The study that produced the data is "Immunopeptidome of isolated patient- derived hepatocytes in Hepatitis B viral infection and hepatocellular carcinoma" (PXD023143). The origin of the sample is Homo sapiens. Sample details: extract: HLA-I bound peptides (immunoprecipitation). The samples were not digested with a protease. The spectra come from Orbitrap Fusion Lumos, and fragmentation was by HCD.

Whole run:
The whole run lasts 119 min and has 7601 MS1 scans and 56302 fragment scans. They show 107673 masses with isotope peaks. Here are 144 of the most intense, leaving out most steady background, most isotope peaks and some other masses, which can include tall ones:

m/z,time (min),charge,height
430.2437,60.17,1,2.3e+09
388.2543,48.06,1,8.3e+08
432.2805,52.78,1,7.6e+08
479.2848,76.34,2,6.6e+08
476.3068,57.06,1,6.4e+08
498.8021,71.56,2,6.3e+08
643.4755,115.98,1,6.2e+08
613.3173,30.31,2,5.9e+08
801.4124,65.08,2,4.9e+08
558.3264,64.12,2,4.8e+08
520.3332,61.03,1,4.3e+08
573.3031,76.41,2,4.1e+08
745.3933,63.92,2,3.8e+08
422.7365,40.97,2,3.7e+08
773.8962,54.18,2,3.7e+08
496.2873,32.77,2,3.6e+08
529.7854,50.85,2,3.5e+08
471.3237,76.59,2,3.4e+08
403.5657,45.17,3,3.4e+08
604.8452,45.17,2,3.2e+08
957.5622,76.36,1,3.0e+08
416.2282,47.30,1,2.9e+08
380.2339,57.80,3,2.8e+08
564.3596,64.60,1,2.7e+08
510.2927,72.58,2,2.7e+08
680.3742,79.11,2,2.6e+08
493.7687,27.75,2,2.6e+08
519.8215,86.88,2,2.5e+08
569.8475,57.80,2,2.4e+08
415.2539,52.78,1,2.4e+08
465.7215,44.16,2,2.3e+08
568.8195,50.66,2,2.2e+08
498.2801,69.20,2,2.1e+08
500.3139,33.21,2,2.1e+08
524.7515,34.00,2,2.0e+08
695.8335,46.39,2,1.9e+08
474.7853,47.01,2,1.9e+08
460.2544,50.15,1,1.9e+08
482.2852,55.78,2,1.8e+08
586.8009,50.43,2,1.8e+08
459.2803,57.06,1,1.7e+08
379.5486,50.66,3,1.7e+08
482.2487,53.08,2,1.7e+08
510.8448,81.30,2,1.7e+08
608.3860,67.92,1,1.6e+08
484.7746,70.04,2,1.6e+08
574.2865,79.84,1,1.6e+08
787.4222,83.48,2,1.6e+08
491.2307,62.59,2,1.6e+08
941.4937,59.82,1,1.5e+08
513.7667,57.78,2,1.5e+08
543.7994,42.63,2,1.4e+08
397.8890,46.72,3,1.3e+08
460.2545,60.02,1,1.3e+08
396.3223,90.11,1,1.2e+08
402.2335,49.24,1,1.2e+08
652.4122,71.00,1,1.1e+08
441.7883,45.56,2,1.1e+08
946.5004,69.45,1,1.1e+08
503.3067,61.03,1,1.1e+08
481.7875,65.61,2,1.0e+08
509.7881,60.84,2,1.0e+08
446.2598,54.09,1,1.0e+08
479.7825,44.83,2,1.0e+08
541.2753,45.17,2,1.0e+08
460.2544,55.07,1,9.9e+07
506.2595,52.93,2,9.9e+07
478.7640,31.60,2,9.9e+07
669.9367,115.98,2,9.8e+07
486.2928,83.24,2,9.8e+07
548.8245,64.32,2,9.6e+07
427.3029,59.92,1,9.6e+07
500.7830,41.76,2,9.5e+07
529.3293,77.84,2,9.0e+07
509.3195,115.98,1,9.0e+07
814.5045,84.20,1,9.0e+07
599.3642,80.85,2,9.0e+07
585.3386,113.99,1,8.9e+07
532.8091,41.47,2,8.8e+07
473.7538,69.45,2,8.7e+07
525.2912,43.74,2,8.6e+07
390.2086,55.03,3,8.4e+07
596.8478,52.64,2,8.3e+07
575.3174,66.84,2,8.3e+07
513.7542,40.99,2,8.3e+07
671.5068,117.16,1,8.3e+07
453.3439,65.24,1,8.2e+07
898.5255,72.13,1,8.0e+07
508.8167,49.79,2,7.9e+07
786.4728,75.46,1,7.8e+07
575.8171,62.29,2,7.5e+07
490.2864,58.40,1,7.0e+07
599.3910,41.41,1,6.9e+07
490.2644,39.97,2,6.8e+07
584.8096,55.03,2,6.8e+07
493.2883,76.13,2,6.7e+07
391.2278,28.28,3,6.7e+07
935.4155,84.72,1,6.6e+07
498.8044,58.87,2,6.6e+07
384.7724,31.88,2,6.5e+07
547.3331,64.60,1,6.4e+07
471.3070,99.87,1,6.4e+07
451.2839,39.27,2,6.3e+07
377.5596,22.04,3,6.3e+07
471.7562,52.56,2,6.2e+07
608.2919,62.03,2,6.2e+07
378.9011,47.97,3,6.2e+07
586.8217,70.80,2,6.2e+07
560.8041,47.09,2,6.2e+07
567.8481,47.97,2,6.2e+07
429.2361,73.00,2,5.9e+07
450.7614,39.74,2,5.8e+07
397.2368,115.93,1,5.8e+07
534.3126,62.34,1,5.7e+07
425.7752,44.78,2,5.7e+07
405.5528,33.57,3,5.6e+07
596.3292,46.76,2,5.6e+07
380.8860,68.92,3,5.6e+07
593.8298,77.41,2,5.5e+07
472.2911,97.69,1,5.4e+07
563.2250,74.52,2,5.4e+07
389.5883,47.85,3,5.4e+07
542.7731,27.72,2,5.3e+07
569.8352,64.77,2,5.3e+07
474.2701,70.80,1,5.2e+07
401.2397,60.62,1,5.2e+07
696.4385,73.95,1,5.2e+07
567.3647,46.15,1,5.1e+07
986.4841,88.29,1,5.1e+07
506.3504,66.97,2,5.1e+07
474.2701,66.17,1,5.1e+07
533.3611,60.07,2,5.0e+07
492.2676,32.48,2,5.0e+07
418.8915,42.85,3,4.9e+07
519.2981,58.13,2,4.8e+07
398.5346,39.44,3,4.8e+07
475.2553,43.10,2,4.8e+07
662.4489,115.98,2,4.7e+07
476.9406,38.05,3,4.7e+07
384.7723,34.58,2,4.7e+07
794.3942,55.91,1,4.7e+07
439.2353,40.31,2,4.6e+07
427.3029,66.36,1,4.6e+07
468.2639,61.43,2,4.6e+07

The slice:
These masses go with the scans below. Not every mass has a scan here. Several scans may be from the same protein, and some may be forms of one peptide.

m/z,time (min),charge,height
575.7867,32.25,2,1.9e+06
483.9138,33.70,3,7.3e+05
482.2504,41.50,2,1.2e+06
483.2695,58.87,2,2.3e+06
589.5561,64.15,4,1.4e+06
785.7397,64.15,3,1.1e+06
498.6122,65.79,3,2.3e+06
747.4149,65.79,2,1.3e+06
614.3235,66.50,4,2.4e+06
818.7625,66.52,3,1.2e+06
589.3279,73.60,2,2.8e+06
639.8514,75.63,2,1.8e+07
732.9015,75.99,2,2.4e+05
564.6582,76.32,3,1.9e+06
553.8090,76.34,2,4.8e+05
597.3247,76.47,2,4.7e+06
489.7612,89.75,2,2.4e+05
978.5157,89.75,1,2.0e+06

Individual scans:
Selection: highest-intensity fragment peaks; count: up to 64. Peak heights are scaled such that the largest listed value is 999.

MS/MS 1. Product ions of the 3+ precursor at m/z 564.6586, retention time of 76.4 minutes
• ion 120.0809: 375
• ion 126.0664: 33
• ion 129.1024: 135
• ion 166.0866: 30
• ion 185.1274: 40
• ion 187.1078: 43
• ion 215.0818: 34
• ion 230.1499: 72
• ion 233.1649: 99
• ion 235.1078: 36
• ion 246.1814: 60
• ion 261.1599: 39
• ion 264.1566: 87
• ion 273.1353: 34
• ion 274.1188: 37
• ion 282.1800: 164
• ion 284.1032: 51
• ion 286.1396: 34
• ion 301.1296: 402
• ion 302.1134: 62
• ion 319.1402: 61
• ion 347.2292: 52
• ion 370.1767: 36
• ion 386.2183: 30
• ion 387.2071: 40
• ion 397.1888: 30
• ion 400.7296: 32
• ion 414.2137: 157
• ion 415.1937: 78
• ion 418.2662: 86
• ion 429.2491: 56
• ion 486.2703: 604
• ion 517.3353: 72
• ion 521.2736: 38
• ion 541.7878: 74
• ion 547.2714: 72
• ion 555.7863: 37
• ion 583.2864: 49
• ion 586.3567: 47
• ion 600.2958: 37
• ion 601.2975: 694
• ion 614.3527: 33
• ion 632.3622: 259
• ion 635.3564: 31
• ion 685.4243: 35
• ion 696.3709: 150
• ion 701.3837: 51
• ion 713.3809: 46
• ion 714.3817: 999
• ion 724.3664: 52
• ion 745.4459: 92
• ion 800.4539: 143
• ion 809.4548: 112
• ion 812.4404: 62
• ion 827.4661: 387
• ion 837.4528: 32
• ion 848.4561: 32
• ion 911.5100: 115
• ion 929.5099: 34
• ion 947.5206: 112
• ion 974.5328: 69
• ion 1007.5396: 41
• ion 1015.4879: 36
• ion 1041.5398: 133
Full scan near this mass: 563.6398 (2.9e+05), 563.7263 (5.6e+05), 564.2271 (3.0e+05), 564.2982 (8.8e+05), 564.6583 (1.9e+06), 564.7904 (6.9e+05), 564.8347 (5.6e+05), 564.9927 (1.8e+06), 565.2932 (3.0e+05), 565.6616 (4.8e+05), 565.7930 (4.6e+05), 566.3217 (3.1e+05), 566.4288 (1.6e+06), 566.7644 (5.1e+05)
Explained peaks: [(246.18, "y2"), (347.23, "y3"), (418.27, "y4"), (517.34, "y5"), (632.36, "y6"), (745.45, "y7"), (1007.54, "y9"), (187.11, "b2"), (586.36, "b6"), (685.42, "b7"), (800.45, "b8"), (400.73, "b8²⁺"), (947.52, "b9"), (614.35, "y6-H2O"), (929.51, "b9-H2O"), (286.14, "DVA internal"), (120.08, "imm(F)")]
Candidate: VSKTLGVDFIDVATKV 99%

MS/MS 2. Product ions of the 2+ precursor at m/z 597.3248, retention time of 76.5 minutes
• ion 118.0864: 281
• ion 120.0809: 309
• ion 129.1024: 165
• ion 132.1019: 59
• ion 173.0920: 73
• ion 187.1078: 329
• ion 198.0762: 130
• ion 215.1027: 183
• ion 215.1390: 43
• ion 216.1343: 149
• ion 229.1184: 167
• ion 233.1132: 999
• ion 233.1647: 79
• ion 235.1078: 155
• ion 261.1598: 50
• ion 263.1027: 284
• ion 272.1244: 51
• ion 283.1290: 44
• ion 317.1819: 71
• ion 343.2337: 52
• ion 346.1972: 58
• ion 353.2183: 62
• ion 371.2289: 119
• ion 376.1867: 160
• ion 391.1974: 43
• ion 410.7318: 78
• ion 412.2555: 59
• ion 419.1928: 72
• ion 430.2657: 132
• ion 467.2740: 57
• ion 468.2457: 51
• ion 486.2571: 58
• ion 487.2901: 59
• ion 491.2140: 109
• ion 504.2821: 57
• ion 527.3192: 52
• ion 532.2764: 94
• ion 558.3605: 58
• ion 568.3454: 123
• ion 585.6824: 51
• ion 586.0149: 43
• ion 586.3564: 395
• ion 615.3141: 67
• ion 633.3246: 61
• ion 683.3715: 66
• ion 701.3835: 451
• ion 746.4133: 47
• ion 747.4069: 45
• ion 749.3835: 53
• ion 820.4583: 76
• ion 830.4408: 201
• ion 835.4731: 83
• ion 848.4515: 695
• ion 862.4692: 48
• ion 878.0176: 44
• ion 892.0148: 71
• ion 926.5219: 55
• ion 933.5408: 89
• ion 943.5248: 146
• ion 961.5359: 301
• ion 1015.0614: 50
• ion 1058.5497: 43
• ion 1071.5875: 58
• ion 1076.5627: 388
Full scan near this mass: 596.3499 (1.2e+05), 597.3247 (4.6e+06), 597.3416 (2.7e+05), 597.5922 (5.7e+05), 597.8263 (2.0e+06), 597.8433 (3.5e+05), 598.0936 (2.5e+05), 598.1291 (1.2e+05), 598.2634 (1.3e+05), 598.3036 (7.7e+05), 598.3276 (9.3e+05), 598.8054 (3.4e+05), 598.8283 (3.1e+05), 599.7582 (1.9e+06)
Explained peaks: [(118.09, "y1"), (233.11, "y2"), (346.20, "y3"), (216.13, "b2"), (317.18, "b3"), (430.27, "b4"), (487.29, "b5"), (586.36, "b6"), (701.38, "b7"), (848.45, "b8"), (961.54, "b9"), (1076.56, "b10"), (215.10, "y2-H2O"), (412.26, "b4-H2O"), (568.35, "b6-H2O"), (683.37, "b7-H2O"), (830.44, "b8-H2O"), (943.52, "b9-H2O"), (1058.55, "b10-H2O"), (558.36, "a6"), (820.46, "a8"), (933.54, "a9"), (215.14, "TL internal"), (229.12, "ID internal"), (233.16, "FI-CO internal"), (235.11, "DF-CO internal"), (261.16, "FI internal"), (263.10, "DF internal"), (272.12, "GVD internal"), (343.23, "KTL internal"), (371.23, "TLGV internal"), (376.19, "DFI internal"), (419.19, "GVDF internal"), (491.21, "DFID internal"), (120.08, "imm(F)")]
Candidate: SKTLGVDFIDV 99%

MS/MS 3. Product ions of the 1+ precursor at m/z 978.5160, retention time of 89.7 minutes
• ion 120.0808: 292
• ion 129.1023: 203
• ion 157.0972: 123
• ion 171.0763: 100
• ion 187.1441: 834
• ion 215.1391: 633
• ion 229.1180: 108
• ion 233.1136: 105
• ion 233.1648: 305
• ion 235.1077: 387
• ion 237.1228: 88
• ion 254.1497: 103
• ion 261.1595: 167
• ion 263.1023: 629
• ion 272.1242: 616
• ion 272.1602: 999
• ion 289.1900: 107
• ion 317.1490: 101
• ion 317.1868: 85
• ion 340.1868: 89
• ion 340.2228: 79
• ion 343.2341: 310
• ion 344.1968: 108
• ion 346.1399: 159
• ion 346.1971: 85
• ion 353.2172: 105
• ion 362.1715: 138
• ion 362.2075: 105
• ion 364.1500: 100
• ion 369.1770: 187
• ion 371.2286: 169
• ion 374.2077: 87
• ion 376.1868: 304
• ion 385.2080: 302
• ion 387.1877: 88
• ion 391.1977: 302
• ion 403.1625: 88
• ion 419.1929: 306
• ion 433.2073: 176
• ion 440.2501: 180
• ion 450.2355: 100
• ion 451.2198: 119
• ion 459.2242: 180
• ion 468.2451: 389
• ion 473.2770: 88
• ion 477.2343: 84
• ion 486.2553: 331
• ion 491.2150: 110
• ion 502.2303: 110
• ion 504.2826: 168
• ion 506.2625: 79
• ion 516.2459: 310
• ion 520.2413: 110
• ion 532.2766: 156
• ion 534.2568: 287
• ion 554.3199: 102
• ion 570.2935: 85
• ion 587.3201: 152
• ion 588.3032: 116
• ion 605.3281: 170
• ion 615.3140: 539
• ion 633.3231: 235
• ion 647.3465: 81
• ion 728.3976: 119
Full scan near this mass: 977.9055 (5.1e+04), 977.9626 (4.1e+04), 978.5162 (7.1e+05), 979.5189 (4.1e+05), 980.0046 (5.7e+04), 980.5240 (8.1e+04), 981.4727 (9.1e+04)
Relative to scan 2, the neutral mass is about 215.13 Da lighter. Shared peaks include that scan's y2 and y3. Moved by the same mass: scan 2's b4 to 215.14 (b2 here), b5 to 272.16 (b3 here), b6 to 371.23 (b4 here), b7 to 486.26 (b5 here), b8 to 633.32 (b6 here).
Explained peaks: [(233.11, "y2"), (346.20, "y3"), (215.14, "b2"), (272.16, "b3"), (371.23, "b4"), (486.26, "b5"), (633.32, "b6"), (353.22, "b4-H2O"), (468.25, "b5-H2O"), (615.31, "b6-H2O"), (728.40, "b7-H2O"), (187.14, "a2"), (343.23, "a4"), (605.33, "a6"), (272.12, "GVD internal"), (362.17, "VDF internal"), (376.19, "DFI internal"), (385.21, "LGVD internal"), (419.19, "GVDF internal"), (491.22, "DFID internal"), (120.08, "imm(F)")]
Candidate: TLGVDFIDV 99%

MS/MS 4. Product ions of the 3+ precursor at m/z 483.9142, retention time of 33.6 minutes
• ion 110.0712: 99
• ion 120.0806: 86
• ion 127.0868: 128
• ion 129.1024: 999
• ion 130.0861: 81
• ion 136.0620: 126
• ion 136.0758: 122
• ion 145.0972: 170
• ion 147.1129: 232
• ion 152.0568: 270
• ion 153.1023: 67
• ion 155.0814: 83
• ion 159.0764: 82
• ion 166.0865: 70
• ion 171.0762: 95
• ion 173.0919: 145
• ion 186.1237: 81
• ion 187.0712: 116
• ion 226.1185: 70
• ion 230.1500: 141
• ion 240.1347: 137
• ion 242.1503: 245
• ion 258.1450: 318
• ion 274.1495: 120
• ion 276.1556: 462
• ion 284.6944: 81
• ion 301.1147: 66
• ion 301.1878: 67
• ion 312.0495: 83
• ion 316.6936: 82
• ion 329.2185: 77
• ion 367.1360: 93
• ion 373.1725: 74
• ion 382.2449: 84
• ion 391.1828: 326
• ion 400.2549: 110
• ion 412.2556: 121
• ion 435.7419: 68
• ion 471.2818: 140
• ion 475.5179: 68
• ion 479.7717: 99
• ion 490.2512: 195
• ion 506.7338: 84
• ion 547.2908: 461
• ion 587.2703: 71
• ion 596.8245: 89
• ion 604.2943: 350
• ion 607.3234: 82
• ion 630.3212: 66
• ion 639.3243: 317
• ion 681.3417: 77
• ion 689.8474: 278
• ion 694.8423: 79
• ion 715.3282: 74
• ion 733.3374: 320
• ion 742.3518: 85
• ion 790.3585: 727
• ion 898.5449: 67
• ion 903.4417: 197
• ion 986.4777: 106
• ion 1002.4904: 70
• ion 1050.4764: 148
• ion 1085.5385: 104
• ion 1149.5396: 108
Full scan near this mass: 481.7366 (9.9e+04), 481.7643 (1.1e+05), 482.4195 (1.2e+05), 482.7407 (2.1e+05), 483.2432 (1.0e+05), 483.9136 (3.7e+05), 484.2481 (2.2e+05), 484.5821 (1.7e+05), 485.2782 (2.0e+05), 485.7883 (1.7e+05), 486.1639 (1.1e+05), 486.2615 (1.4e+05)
Explained peaks: [(147.11, "y1"), (276.16, "y2"), (391.18, "y3"), (490.25, "y4"), (604.29, "y5"), (733.34, "y6"), (790.36, "y7"), (903.44, "y8"), (1050.48, "y9"), (1149.54, "y10"), (639.32, "y11²⁺"), (689.85, "y12²⁺"), (173.09, "b2"), (301.19, "b3"), (400.25, "b4"), (547.29, "b5"), (274.15, "b5²⁺"), (129.10, "y1-H2O"), (130.09, "y1-NH3"), (258.15, "y2-H2O"), (373.17, "y3-H2O"), (587.27, "y5-NH3"), (715.33, "y6-H2O"), (986.48, "y9-CH4SO"), (607.32, "y11-CH4SO²⁺"), (630.32, "y11-H2O²⁺"), (681.34, "y12-NH3²⁺"), (155.08, "b2-H2O"), (382.24, "b4-H2O"), (145.10, "a2"), (159.08, "GE-CO internal"), (187.07, "GE internal"), (230.15, "TK internal"), (301.11, "GEN internal"), (329.22, "TKV internal")]
Candidate: ATKVM(ox)IGENVDEK 99%

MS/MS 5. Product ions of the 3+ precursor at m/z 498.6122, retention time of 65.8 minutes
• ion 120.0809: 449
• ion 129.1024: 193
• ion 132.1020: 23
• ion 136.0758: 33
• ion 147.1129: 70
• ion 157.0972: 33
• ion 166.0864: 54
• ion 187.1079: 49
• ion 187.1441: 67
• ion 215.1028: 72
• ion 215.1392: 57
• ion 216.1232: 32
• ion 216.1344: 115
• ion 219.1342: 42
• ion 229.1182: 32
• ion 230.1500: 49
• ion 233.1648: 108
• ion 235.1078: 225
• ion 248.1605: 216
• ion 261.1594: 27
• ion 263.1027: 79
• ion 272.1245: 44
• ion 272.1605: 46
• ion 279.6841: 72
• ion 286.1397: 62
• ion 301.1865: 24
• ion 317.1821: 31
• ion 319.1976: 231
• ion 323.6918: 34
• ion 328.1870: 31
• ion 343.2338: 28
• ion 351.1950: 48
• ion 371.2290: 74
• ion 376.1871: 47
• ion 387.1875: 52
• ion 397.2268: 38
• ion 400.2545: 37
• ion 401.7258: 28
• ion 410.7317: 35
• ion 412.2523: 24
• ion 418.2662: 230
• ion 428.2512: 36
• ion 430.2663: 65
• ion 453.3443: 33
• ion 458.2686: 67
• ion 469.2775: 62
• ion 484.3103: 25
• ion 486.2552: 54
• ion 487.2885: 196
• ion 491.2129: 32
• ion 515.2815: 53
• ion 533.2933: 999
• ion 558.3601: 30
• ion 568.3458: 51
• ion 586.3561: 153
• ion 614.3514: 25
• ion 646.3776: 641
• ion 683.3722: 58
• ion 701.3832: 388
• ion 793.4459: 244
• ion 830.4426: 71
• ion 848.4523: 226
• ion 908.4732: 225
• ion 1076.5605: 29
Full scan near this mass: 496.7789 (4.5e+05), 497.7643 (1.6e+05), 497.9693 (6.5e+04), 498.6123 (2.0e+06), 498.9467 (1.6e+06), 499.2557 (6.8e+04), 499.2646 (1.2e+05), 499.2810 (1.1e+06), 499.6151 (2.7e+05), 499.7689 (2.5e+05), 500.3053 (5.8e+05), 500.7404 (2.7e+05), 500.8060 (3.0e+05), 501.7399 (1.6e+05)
Relative to scan 2, this peptide measures about 300.18 Da heavier. The peaks in common include that scan's b2, b3, b4, b5, b6, b7, b8 and b10. Moved by the same mass: scan 2's y1 to 418.27 (y4 here), y2 to 533.29 (y5 here), y3 to 646.38 (y6 here).
Explained peaks: [(147.11, "y1"), (248.16, "y2"), (319.20, "y3"), (418.27, "y4"), (533.29, "y5"), (646.38, "y6"), (323.69, "y6²⁺"), (793.45, "y7"), (397.23, "y7²⁺"), (908.47, "y8"), (216.13, "b2"), (317.18, "b3"), (430.27, "b4"), (487.29, "b5"), (586.36, "b6"), (701.38, "b7"), (351.20, "b7²⁺"), (848.45, "b8"), (1076.56, "b10"), (129.10, "y1-H2O"), (230.15, "y2-H2O"), (301.19, "y3-H2O"), (400.25, "y4-H2O"), (515.28, "y5-H2O"), (412.25, "b4-H2O"), (469.28, "b5-H2O"), (568.35, "b6-H2O"), (683.37, "b7-H2O"), (830.44, "b8-H2O"), (558.36, "a6"), (157.10, "GV internal"), (187.11, "VD-CO internal"), (187.14, "TL-CO internal"), (215.10, "VD internal"), (215.14, "TL internal"), (229.12, "ID internal"), (233.16, "FI-CO internal"), (235.11, "DF-CO internal"), (261.16, "FI internal"), (263.10, "DF internal"), (272.12, "GVD internal"), (272.16, "TLG internal"), (286.14, "DVA internal"), (328.19, "IDV internal"), (343.23, "KTL internal"), (371.23, "TLGV internal"), (376.19, "DFI internal"), (387.19, "DVAT internal"), (491.21, "DFID internal"), (120.08, "imm(F)")]
Candidate: SKTLGVDFIDVATK 99%

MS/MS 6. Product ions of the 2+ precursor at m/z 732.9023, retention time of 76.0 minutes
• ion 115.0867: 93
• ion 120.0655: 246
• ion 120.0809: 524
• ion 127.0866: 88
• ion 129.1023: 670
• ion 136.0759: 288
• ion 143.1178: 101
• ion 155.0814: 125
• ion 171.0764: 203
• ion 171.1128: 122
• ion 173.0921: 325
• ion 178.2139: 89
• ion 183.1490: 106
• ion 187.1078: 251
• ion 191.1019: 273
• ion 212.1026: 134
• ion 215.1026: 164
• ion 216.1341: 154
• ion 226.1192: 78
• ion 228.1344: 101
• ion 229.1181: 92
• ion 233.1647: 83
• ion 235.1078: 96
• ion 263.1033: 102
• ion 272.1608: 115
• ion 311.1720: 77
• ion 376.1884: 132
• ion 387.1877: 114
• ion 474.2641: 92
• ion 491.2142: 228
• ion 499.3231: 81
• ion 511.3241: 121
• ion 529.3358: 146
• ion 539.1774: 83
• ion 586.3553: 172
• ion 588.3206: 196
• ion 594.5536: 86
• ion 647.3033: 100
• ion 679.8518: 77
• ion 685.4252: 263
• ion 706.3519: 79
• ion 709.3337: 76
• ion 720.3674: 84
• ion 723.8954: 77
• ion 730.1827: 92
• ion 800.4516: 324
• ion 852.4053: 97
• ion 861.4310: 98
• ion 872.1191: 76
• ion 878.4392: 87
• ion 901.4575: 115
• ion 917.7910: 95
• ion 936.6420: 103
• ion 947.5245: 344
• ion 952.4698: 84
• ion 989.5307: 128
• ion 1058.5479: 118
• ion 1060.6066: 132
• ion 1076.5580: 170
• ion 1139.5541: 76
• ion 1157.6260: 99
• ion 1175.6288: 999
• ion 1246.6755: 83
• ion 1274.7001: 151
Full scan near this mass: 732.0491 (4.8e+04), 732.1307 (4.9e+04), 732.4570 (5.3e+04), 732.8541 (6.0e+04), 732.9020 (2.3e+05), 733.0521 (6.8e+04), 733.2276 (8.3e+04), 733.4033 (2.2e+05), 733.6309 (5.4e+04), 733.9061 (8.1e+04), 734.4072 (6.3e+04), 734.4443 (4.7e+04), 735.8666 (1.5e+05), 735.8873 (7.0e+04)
Against scan 1, the neutral mass is about 227.16 Da lighter. Recurring here: that scan's b2, b6, b7, b8 and b9. Moved by the same mass: scan 1's y3 to 120.07 (y1 here), y4 to 191.10 (y2 here).
Explained peaks: [(120.07, "y1"), (191.10, "y2"), (187.11, "b2"), (529.34, "b5"), (586.36, "b6"), (685.43, "b7"), (800.45, "b8"), (947.52, "b9"), (474.26, "b9²⁺"), (1060.61, "b10"), (1175.63, "b11"), (588.32, "b11²⁺"), (1274.70, "b12"), (173.09, "y2-H2O"), (272.16, "y3-H2O"), (387.19, "y4-H2O"), (861.43, "y8-H2O"), (511.32, "b5-H2O"), (1157.63, "b11-H2O"), (723.90, "parent-H2O²⁺"), (143.12, "LG-CO internal"), (171.11, "LG internal"), (215.10, "VD internal"), (216.13, "SK internal"), (229.12, "ID internal"), (235.11, "DF-CO internal"), (263.10, "DF internal"), (376.19, "DFI internal"), (491.21, "DFID internal"), (120.08, "imm(F)")]
Candidate: VSKTLGVDFIDVAT 99%

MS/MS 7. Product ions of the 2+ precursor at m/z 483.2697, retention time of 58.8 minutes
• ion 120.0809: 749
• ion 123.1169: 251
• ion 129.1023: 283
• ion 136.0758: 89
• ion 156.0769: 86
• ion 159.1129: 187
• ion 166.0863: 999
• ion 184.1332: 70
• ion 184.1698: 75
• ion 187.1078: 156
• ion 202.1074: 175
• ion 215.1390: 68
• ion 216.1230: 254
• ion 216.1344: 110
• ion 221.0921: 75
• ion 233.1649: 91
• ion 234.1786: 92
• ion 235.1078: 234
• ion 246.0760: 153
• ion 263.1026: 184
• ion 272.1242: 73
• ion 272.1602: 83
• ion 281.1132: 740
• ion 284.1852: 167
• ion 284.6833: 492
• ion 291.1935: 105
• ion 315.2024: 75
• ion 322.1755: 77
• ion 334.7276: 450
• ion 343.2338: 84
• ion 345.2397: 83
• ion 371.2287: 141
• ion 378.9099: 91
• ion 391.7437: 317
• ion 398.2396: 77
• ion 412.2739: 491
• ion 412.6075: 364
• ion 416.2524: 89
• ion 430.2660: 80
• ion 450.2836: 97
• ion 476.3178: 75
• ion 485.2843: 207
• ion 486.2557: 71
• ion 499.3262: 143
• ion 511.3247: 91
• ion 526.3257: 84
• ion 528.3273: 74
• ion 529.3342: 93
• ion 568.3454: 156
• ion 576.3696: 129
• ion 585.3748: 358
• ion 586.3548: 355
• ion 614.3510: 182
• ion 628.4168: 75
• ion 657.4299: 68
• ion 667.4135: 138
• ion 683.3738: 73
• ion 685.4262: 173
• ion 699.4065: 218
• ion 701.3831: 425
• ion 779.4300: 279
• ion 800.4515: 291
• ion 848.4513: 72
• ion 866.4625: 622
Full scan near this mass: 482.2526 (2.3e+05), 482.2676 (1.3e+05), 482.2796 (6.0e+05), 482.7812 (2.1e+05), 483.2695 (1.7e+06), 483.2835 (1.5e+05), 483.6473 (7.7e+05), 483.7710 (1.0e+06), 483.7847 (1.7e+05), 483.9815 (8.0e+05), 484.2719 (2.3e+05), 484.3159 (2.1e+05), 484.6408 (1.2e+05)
Against scan 6, this peptide measures about 499.27 Da lighter. The peaks in common include scan 6's b2, b5, b6, b7 and b8.
Explained peaks: [(166.09, "y1"), (281.11, "y2"), (779.43, "y7"), (866.46, "y8"), (187.11, "b2"), (315.20, "b3"), (416.25, "b4"), (529.33, "b5"), (586.35, "b6"), (685.43, "b7"), (800.45, "b8"), (263.10, "y2-H2O"), (848.45, "y8-H2O"), (398.24, "b4-H2O"), (511.32, "b5-H2O"), (568.35, "b6-H2O"), (667.41, "b7-H2O"), (159.11, "a2"), (657.43, "a7"), (215.14, "TL internal"), (216.13, "SK internal"), (272.12, "GVD internal"), (272.16, "TLG internal"), (343.23, "KTL internal"), (371.23, "TLGV internal"), (430.27, "SKTL internal"), (120.08, "imm(F)")]
Candidate: VSKTLGVDF 99%

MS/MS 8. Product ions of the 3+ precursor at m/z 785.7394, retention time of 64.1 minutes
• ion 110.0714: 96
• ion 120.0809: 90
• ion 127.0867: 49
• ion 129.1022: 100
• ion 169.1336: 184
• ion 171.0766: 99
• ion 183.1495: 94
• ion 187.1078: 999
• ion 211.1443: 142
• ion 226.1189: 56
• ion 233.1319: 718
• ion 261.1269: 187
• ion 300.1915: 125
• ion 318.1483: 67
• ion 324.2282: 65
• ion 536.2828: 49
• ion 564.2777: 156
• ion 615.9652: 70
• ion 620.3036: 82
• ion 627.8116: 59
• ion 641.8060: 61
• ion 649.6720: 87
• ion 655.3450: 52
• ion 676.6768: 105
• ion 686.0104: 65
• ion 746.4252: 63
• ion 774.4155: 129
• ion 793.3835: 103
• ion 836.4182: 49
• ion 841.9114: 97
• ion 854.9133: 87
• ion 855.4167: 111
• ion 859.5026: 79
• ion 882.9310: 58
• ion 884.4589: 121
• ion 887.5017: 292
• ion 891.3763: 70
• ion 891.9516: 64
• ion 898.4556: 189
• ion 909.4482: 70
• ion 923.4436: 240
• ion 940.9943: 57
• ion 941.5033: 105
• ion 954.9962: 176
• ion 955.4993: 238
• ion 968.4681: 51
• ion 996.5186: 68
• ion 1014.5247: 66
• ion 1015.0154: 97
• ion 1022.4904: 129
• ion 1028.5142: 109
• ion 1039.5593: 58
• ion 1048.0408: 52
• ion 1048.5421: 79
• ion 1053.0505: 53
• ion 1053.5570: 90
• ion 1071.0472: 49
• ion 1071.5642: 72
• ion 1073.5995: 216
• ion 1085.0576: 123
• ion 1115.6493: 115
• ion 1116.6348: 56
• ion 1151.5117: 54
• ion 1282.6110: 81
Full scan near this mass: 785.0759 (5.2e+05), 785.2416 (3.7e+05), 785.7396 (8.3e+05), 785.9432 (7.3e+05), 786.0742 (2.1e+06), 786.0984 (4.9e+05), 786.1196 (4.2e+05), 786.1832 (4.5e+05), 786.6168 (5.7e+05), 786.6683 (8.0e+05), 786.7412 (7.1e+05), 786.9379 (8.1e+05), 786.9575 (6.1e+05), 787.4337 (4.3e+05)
Explained peaks: [(187.11, "y2"), (300.19, "y3"), (1073.60, "y10"), (1048.04, "y19²⁺"), (261.13, "b2"), (318.15, "b3"), (1282.61, "b11"), (641.81, "b11²⁺"), (854.91, "b15²⁺"), (923.44, "b16²⁺"), (1028.51, "b18²⁺"), (1085.06, "b19²⁺"), (968.47, "b9-CH4SO"), (1151.51, "b10-H2O"), (233.13, "a2"), (183.15, "LP-CO internal"), (211.14, "LP internal"), (324.23, "PII internal"), (564.28, "PTLDH internal"), (110.07, "imm(H)"), (855.42, "b15²⁺ M+1"), (1048.54, "y19²⁺ M+1")]
Candidate: M(ox)IGENVDEKHLPTLDHPIIPA 90%

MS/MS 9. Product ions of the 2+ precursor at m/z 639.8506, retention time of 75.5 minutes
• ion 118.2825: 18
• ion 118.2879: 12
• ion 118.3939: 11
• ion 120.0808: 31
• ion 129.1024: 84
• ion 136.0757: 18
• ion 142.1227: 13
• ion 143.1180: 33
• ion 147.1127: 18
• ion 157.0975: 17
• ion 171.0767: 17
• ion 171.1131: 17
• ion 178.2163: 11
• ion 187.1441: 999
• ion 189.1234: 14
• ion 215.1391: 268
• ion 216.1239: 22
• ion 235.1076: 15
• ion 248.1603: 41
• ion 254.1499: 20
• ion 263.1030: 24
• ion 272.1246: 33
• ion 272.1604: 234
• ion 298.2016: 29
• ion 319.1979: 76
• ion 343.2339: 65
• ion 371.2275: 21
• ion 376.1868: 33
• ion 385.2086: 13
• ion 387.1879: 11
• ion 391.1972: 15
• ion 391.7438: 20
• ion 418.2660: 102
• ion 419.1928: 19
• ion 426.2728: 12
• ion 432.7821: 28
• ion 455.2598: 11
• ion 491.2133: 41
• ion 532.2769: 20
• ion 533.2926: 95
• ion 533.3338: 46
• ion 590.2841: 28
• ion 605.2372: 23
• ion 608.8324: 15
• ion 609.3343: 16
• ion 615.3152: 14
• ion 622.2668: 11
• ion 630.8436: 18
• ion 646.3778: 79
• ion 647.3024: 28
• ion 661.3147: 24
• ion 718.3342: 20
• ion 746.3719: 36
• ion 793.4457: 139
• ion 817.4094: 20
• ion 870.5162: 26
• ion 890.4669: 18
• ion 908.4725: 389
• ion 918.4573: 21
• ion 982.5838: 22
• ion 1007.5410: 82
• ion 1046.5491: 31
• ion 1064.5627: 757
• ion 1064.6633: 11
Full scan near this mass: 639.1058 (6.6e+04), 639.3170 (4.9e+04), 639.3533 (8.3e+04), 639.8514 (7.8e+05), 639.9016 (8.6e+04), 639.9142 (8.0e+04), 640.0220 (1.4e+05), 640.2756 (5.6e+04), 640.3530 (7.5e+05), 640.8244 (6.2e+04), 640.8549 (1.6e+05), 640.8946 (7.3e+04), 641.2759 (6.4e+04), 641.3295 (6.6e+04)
Compared with scan 5, this peptide measures about 215.13 Da lighter. Shared peaks include scan 5's y1, y2, y3, y4, y5, y6, y7 and y8. Shifted by that mass: that scan's b4 to 215.14 (b2 here), b5 to 272.16 (b3 here), b6 to 371.23 (b4 here).
Explained peaks: [(147.11, "y1"), (248.16, "y2"), (319.20, "y3"), (418.27, "y4"), (533.29, "y5"), (646.38, "y6"), (793.45, "y7"), (908.47, "y8"), (1007.54, "y9"), (1064.56, "y10"), (215.14, "b2"), (272.16, "b3"), (371.23, "b4"), (129.10, "y1-H2O"), (890.47, "y8-H2O"), (1046.55, "y10-H2O"), (254.15, "b3-H2O"), (615.32, "b6-H2O"), (187.14, "a2"), (343.23, "a4"), (630.84, "parent-H2O²⁺"), (143.12, "LG-CO internal"), (157.10, "GV internal"), (171.11, "LG internal"), (235.11, "DF-CO internal"), (263.10, "DF internal"), (272.12, "GVD internal"), (376.19, "DFI internal"), (385.21, "LGVD internal"), (387.19, "DVAT internal"), (419.19, "GVDF internal"), (491.21, "DFID internal"), (120.08, "imm(F)")]
Candidate: TLGVDFIDVATK 99%

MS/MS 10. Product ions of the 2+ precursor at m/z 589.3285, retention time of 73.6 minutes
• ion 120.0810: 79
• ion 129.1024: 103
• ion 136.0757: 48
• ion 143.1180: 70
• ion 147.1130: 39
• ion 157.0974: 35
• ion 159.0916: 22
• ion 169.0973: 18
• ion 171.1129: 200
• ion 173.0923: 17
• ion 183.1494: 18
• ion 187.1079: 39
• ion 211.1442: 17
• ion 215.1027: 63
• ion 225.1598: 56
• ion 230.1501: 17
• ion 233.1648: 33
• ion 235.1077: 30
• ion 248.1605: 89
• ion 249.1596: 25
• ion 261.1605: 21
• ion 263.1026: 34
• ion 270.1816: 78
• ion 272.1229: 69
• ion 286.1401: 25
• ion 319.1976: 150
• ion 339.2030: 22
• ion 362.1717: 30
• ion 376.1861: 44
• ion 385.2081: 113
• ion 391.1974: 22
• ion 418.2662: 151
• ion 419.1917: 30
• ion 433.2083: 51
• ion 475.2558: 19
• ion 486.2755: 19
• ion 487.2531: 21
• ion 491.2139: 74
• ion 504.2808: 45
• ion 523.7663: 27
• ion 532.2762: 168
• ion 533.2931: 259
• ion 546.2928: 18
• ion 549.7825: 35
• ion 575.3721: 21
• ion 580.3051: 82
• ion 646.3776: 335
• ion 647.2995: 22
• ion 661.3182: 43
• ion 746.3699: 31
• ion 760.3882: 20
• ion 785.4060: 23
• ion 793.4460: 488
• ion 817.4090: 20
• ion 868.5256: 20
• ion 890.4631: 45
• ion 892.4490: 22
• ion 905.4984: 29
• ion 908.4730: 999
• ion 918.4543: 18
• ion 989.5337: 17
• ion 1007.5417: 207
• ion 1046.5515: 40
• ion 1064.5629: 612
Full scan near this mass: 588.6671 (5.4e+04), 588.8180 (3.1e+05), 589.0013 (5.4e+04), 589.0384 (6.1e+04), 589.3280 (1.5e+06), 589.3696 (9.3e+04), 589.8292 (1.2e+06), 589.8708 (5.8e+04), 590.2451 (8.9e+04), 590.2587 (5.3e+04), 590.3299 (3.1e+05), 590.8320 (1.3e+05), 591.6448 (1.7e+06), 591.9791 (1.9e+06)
Against scan 9, the neutral mass is about 101.04 Da lighter. Recurring here: scan 9's y3, y4, y5, y6, y7, y8, y9 and y10. Moved by the same mass: scan 9's b3 to 171.11 (b2 here), b4 to 270.18 (b3 here).
Explained peaks: [(147.11, "y1"), (248.16, "y2"), (319.20, "y3"), (418.27, "y4"), (533.29, "y5"), (646.38, "y6"), (793.45, "y7"), (908.47, "y8"), (1007.54, "y9"), (1064.56, "y10"), (171.11, "b2"), (270.18, "b3"), (385.21, "b4"), (532.28, "b5"), (760.39, "b7"), (129.10, "y1-H2O"), (230.15, "y2-H2O"), (890.46, "y8-H2O"), (989.53, "y9-H2O"), (1046.55, "y10-H2O"), (143.12, "a2"), (504.28, "a5"), (157.10, "GV internal"), (173.09, "AT internal"), (187.11, "VD-CO internal"), (215.10, "VD internal"), (233.16, "FI-CO internal"), (235.11, "DF-CO internal"), (261.16, "FI internal"), (263.10, "DF internal"), (272.12, "GVD internal"), (286.14, "DVA internal"), (362.17, "VDF internal"), (376.19, "DFI internal"), (419.19, "GVDF internal"), (475.26, "VDFI internal"), (491.21, "DFID internal"), (120.08, "imm(F)")]
Candidate: LGVDFIDVATK 99%

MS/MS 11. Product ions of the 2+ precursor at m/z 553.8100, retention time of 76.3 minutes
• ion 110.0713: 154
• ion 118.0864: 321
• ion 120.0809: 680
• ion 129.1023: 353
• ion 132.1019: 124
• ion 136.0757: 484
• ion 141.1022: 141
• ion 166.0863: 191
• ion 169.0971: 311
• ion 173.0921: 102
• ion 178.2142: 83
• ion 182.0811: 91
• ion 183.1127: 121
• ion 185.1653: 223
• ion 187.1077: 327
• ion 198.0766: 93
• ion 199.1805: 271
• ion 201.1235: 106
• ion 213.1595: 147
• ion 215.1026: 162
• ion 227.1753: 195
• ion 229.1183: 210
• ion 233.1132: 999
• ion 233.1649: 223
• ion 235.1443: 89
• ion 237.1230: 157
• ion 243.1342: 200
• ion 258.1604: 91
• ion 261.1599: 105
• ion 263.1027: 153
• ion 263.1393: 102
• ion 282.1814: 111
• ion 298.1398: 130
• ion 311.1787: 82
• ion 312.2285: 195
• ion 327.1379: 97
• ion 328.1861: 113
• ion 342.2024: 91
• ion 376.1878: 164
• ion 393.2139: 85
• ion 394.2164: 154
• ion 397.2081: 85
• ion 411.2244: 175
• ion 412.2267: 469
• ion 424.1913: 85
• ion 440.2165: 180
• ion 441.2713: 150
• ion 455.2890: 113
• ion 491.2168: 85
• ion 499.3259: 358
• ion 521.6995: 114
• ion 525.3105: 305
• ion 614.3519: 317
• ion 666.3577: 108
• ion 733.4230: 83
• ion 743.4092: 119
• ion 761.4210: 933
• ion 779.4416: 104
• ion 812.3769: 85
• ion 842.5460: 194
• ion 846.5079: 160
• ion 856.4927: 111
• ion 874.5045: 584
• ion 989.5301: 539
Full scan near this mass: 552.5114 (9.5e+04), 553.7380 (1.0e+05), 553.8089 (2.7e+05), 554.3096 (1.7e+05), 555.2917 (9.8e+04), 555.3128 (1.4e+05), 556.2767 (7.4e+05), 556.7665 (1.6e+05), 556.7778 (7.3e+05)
Compared with scan 2, this peptide measures about 87.03 Da lighter. Shared peaks include that scan's y1 and y2. Shifted by that mass: that scan's b6 to 499.33 (b5 here), b7 to 614.35 (b6 here), b8 to 761.42 (b7 here), b9 to 874.50 (b8 here), b10 to 989.53 (b9 here).
Explained peaks: [(118.09, "y1"), (233.11, "y2"), (499.33, "b5"), (614.35, "b6"), (761.42, "b7"), (874.50, "b8"), (989.53, "b9"), (215.10, "y2-H2O"), (328.19, "y3-H2O"), (743.41, "b7-H2O"), (856.49, "b8-H2O"), (733.42, "a7"), (846.51, "a8"), (376.19, "DFI internal"), (491.22, "DFID internal"), (120.08, "imm(F)")]
Candidate: KTLGVDFIDV 99%

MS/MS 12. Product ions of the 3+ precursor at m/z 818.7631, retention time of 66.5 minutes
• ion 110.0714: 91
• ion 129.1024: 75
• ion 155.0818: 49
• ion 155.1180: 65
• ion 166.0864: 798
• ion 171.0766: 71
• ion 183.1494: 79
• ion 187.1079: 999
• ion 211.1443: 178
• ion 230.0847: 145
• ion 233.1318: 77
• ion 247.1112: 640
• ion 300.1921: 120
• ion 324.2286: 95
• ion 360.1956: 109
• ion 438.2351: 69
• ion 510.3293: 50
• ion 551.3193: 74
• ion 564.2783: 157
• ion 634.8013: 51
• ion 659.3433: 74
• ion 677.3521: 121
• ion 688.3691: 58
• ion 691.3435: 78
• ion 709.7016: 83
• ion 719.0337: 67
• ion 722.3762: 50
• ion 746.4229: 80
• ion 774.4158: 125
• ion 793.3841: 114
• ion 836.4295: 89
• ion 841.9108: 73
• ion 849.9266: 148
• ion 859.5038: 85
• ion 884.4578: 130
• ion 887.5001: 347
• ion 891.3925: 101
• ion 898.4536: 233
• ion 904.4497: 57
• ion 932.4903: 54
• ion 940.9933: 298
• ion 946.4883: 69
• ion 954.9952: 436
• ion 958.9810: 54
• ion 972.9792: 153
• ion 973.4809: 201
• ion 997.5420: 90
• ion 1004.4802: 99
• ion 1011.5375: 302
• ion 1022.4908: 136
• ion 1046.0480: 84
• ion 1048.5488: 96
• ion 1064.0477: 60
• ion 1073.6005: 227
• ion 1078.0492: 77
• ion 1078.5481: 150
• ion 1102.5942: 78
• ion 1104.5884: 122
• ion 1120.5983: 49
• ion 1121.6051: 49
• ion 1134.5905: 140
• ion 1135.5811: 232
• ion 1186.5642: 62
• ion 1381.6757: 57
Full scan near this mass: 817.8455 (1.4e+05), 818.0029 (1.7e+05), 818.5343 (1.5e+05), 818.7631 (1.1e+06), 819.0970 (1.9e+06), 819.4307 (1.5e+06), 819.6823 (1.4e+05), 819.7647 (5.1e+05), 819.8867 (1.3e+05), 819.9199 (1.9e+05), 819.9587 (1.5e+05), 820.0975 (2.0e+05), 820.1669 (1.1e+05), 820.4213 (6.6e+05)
Compared with scan 8, this peptide measures about 99.07 Da heavier. The peaks in common include that scan's y2, y3 and y10. Moved by the same mass, divided by the ion's charge: that scan's b2 to 360.20 (b3 here), b11 to 1381.68 (b12 here), b11²⁺ to 691.34 (b12²⁺ here), b15²⁺ to 904.45 (b16²⁺ here), b16²⁺ to 972.98 (b17²⁺ here).
Explained peaks: [(187.11, "y2"), (300.19, "y3"), (510.33, "y5"), (1073.60, "y10"), (1104.59, "y20²⁺"), (247.11, "b2"), (360.20, "b3"), (634.80, "b11²⁺"), (1381.68, "b12"), (691.34, "b12²⁺"), (904.45, "b16²⁺"), (972.98, "b17²⁺"), (1078.05, "b19²⁺"), (1134.59, "b20²⁺"), (324.23, "PII internal"), (564.28, "PTLDH internal"), (110.07, "imm(H)"), (973.48, "b17²⁺ M+1"), (1078.55, "b19²⁺ M+1")]
Candidate: VM(ox)IGENVDEKHLPTLDHPIIPA 90%

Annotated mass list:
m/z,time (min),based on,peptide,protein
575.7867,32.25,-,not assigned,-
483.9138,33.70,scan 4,ATKVM(ox)IGENVDEK,CPS1
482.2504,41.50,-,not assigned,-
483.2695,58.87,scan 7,VSKTLGVDF,CPS1
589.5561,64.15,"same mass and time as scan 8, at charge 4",M(ox)IGENVDEKHLPTLDHPIIPA,CPS1
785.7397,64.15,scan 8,M(ox)IGENVDEKHLPTLDHPIIPA,CPS1
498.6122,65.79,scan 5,SKTLGVDFIDVATK,CPS1
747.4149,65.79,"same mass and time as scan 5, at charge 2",SKTLGVDFIDVATK,CPS1
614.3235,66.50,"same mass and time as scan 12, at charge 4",VM(ox)IGENVDEKHLPTLDHPIIPA,CPS1
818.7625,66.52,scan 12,VM(ox)IGENVDEKHLPTLDHPIIPA,CPS1
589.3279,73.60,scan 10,LGVDFIDVATK,CPS1
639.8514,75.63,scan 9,TLGVDFIDVATK,CPS1
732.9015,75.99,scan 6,VSKTLGVDFIDVAT,CPS1
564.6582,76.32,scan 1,VSKTLGVDFIDVATKV,CPS1
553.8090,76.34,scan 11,KTLGVDFIDV,CPS1
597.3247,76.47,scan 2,SKTLGVDFIDV,CPS1
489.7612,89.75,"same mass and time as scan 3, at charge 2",TLGVDFIDV,CPS1
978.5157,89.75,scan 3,TLGVDFIDV,CPS1

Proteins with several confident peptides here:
- Scans 1, 2, 3, 4, 5, 6, 7, 8, 9, 10, 11 and 12: 12 peptides of Carbamoyl-phosphate synthase [ammonia], mitochondrial (CPS1, P31327). These scans cover residues 1267-1303 of its 1500 residues.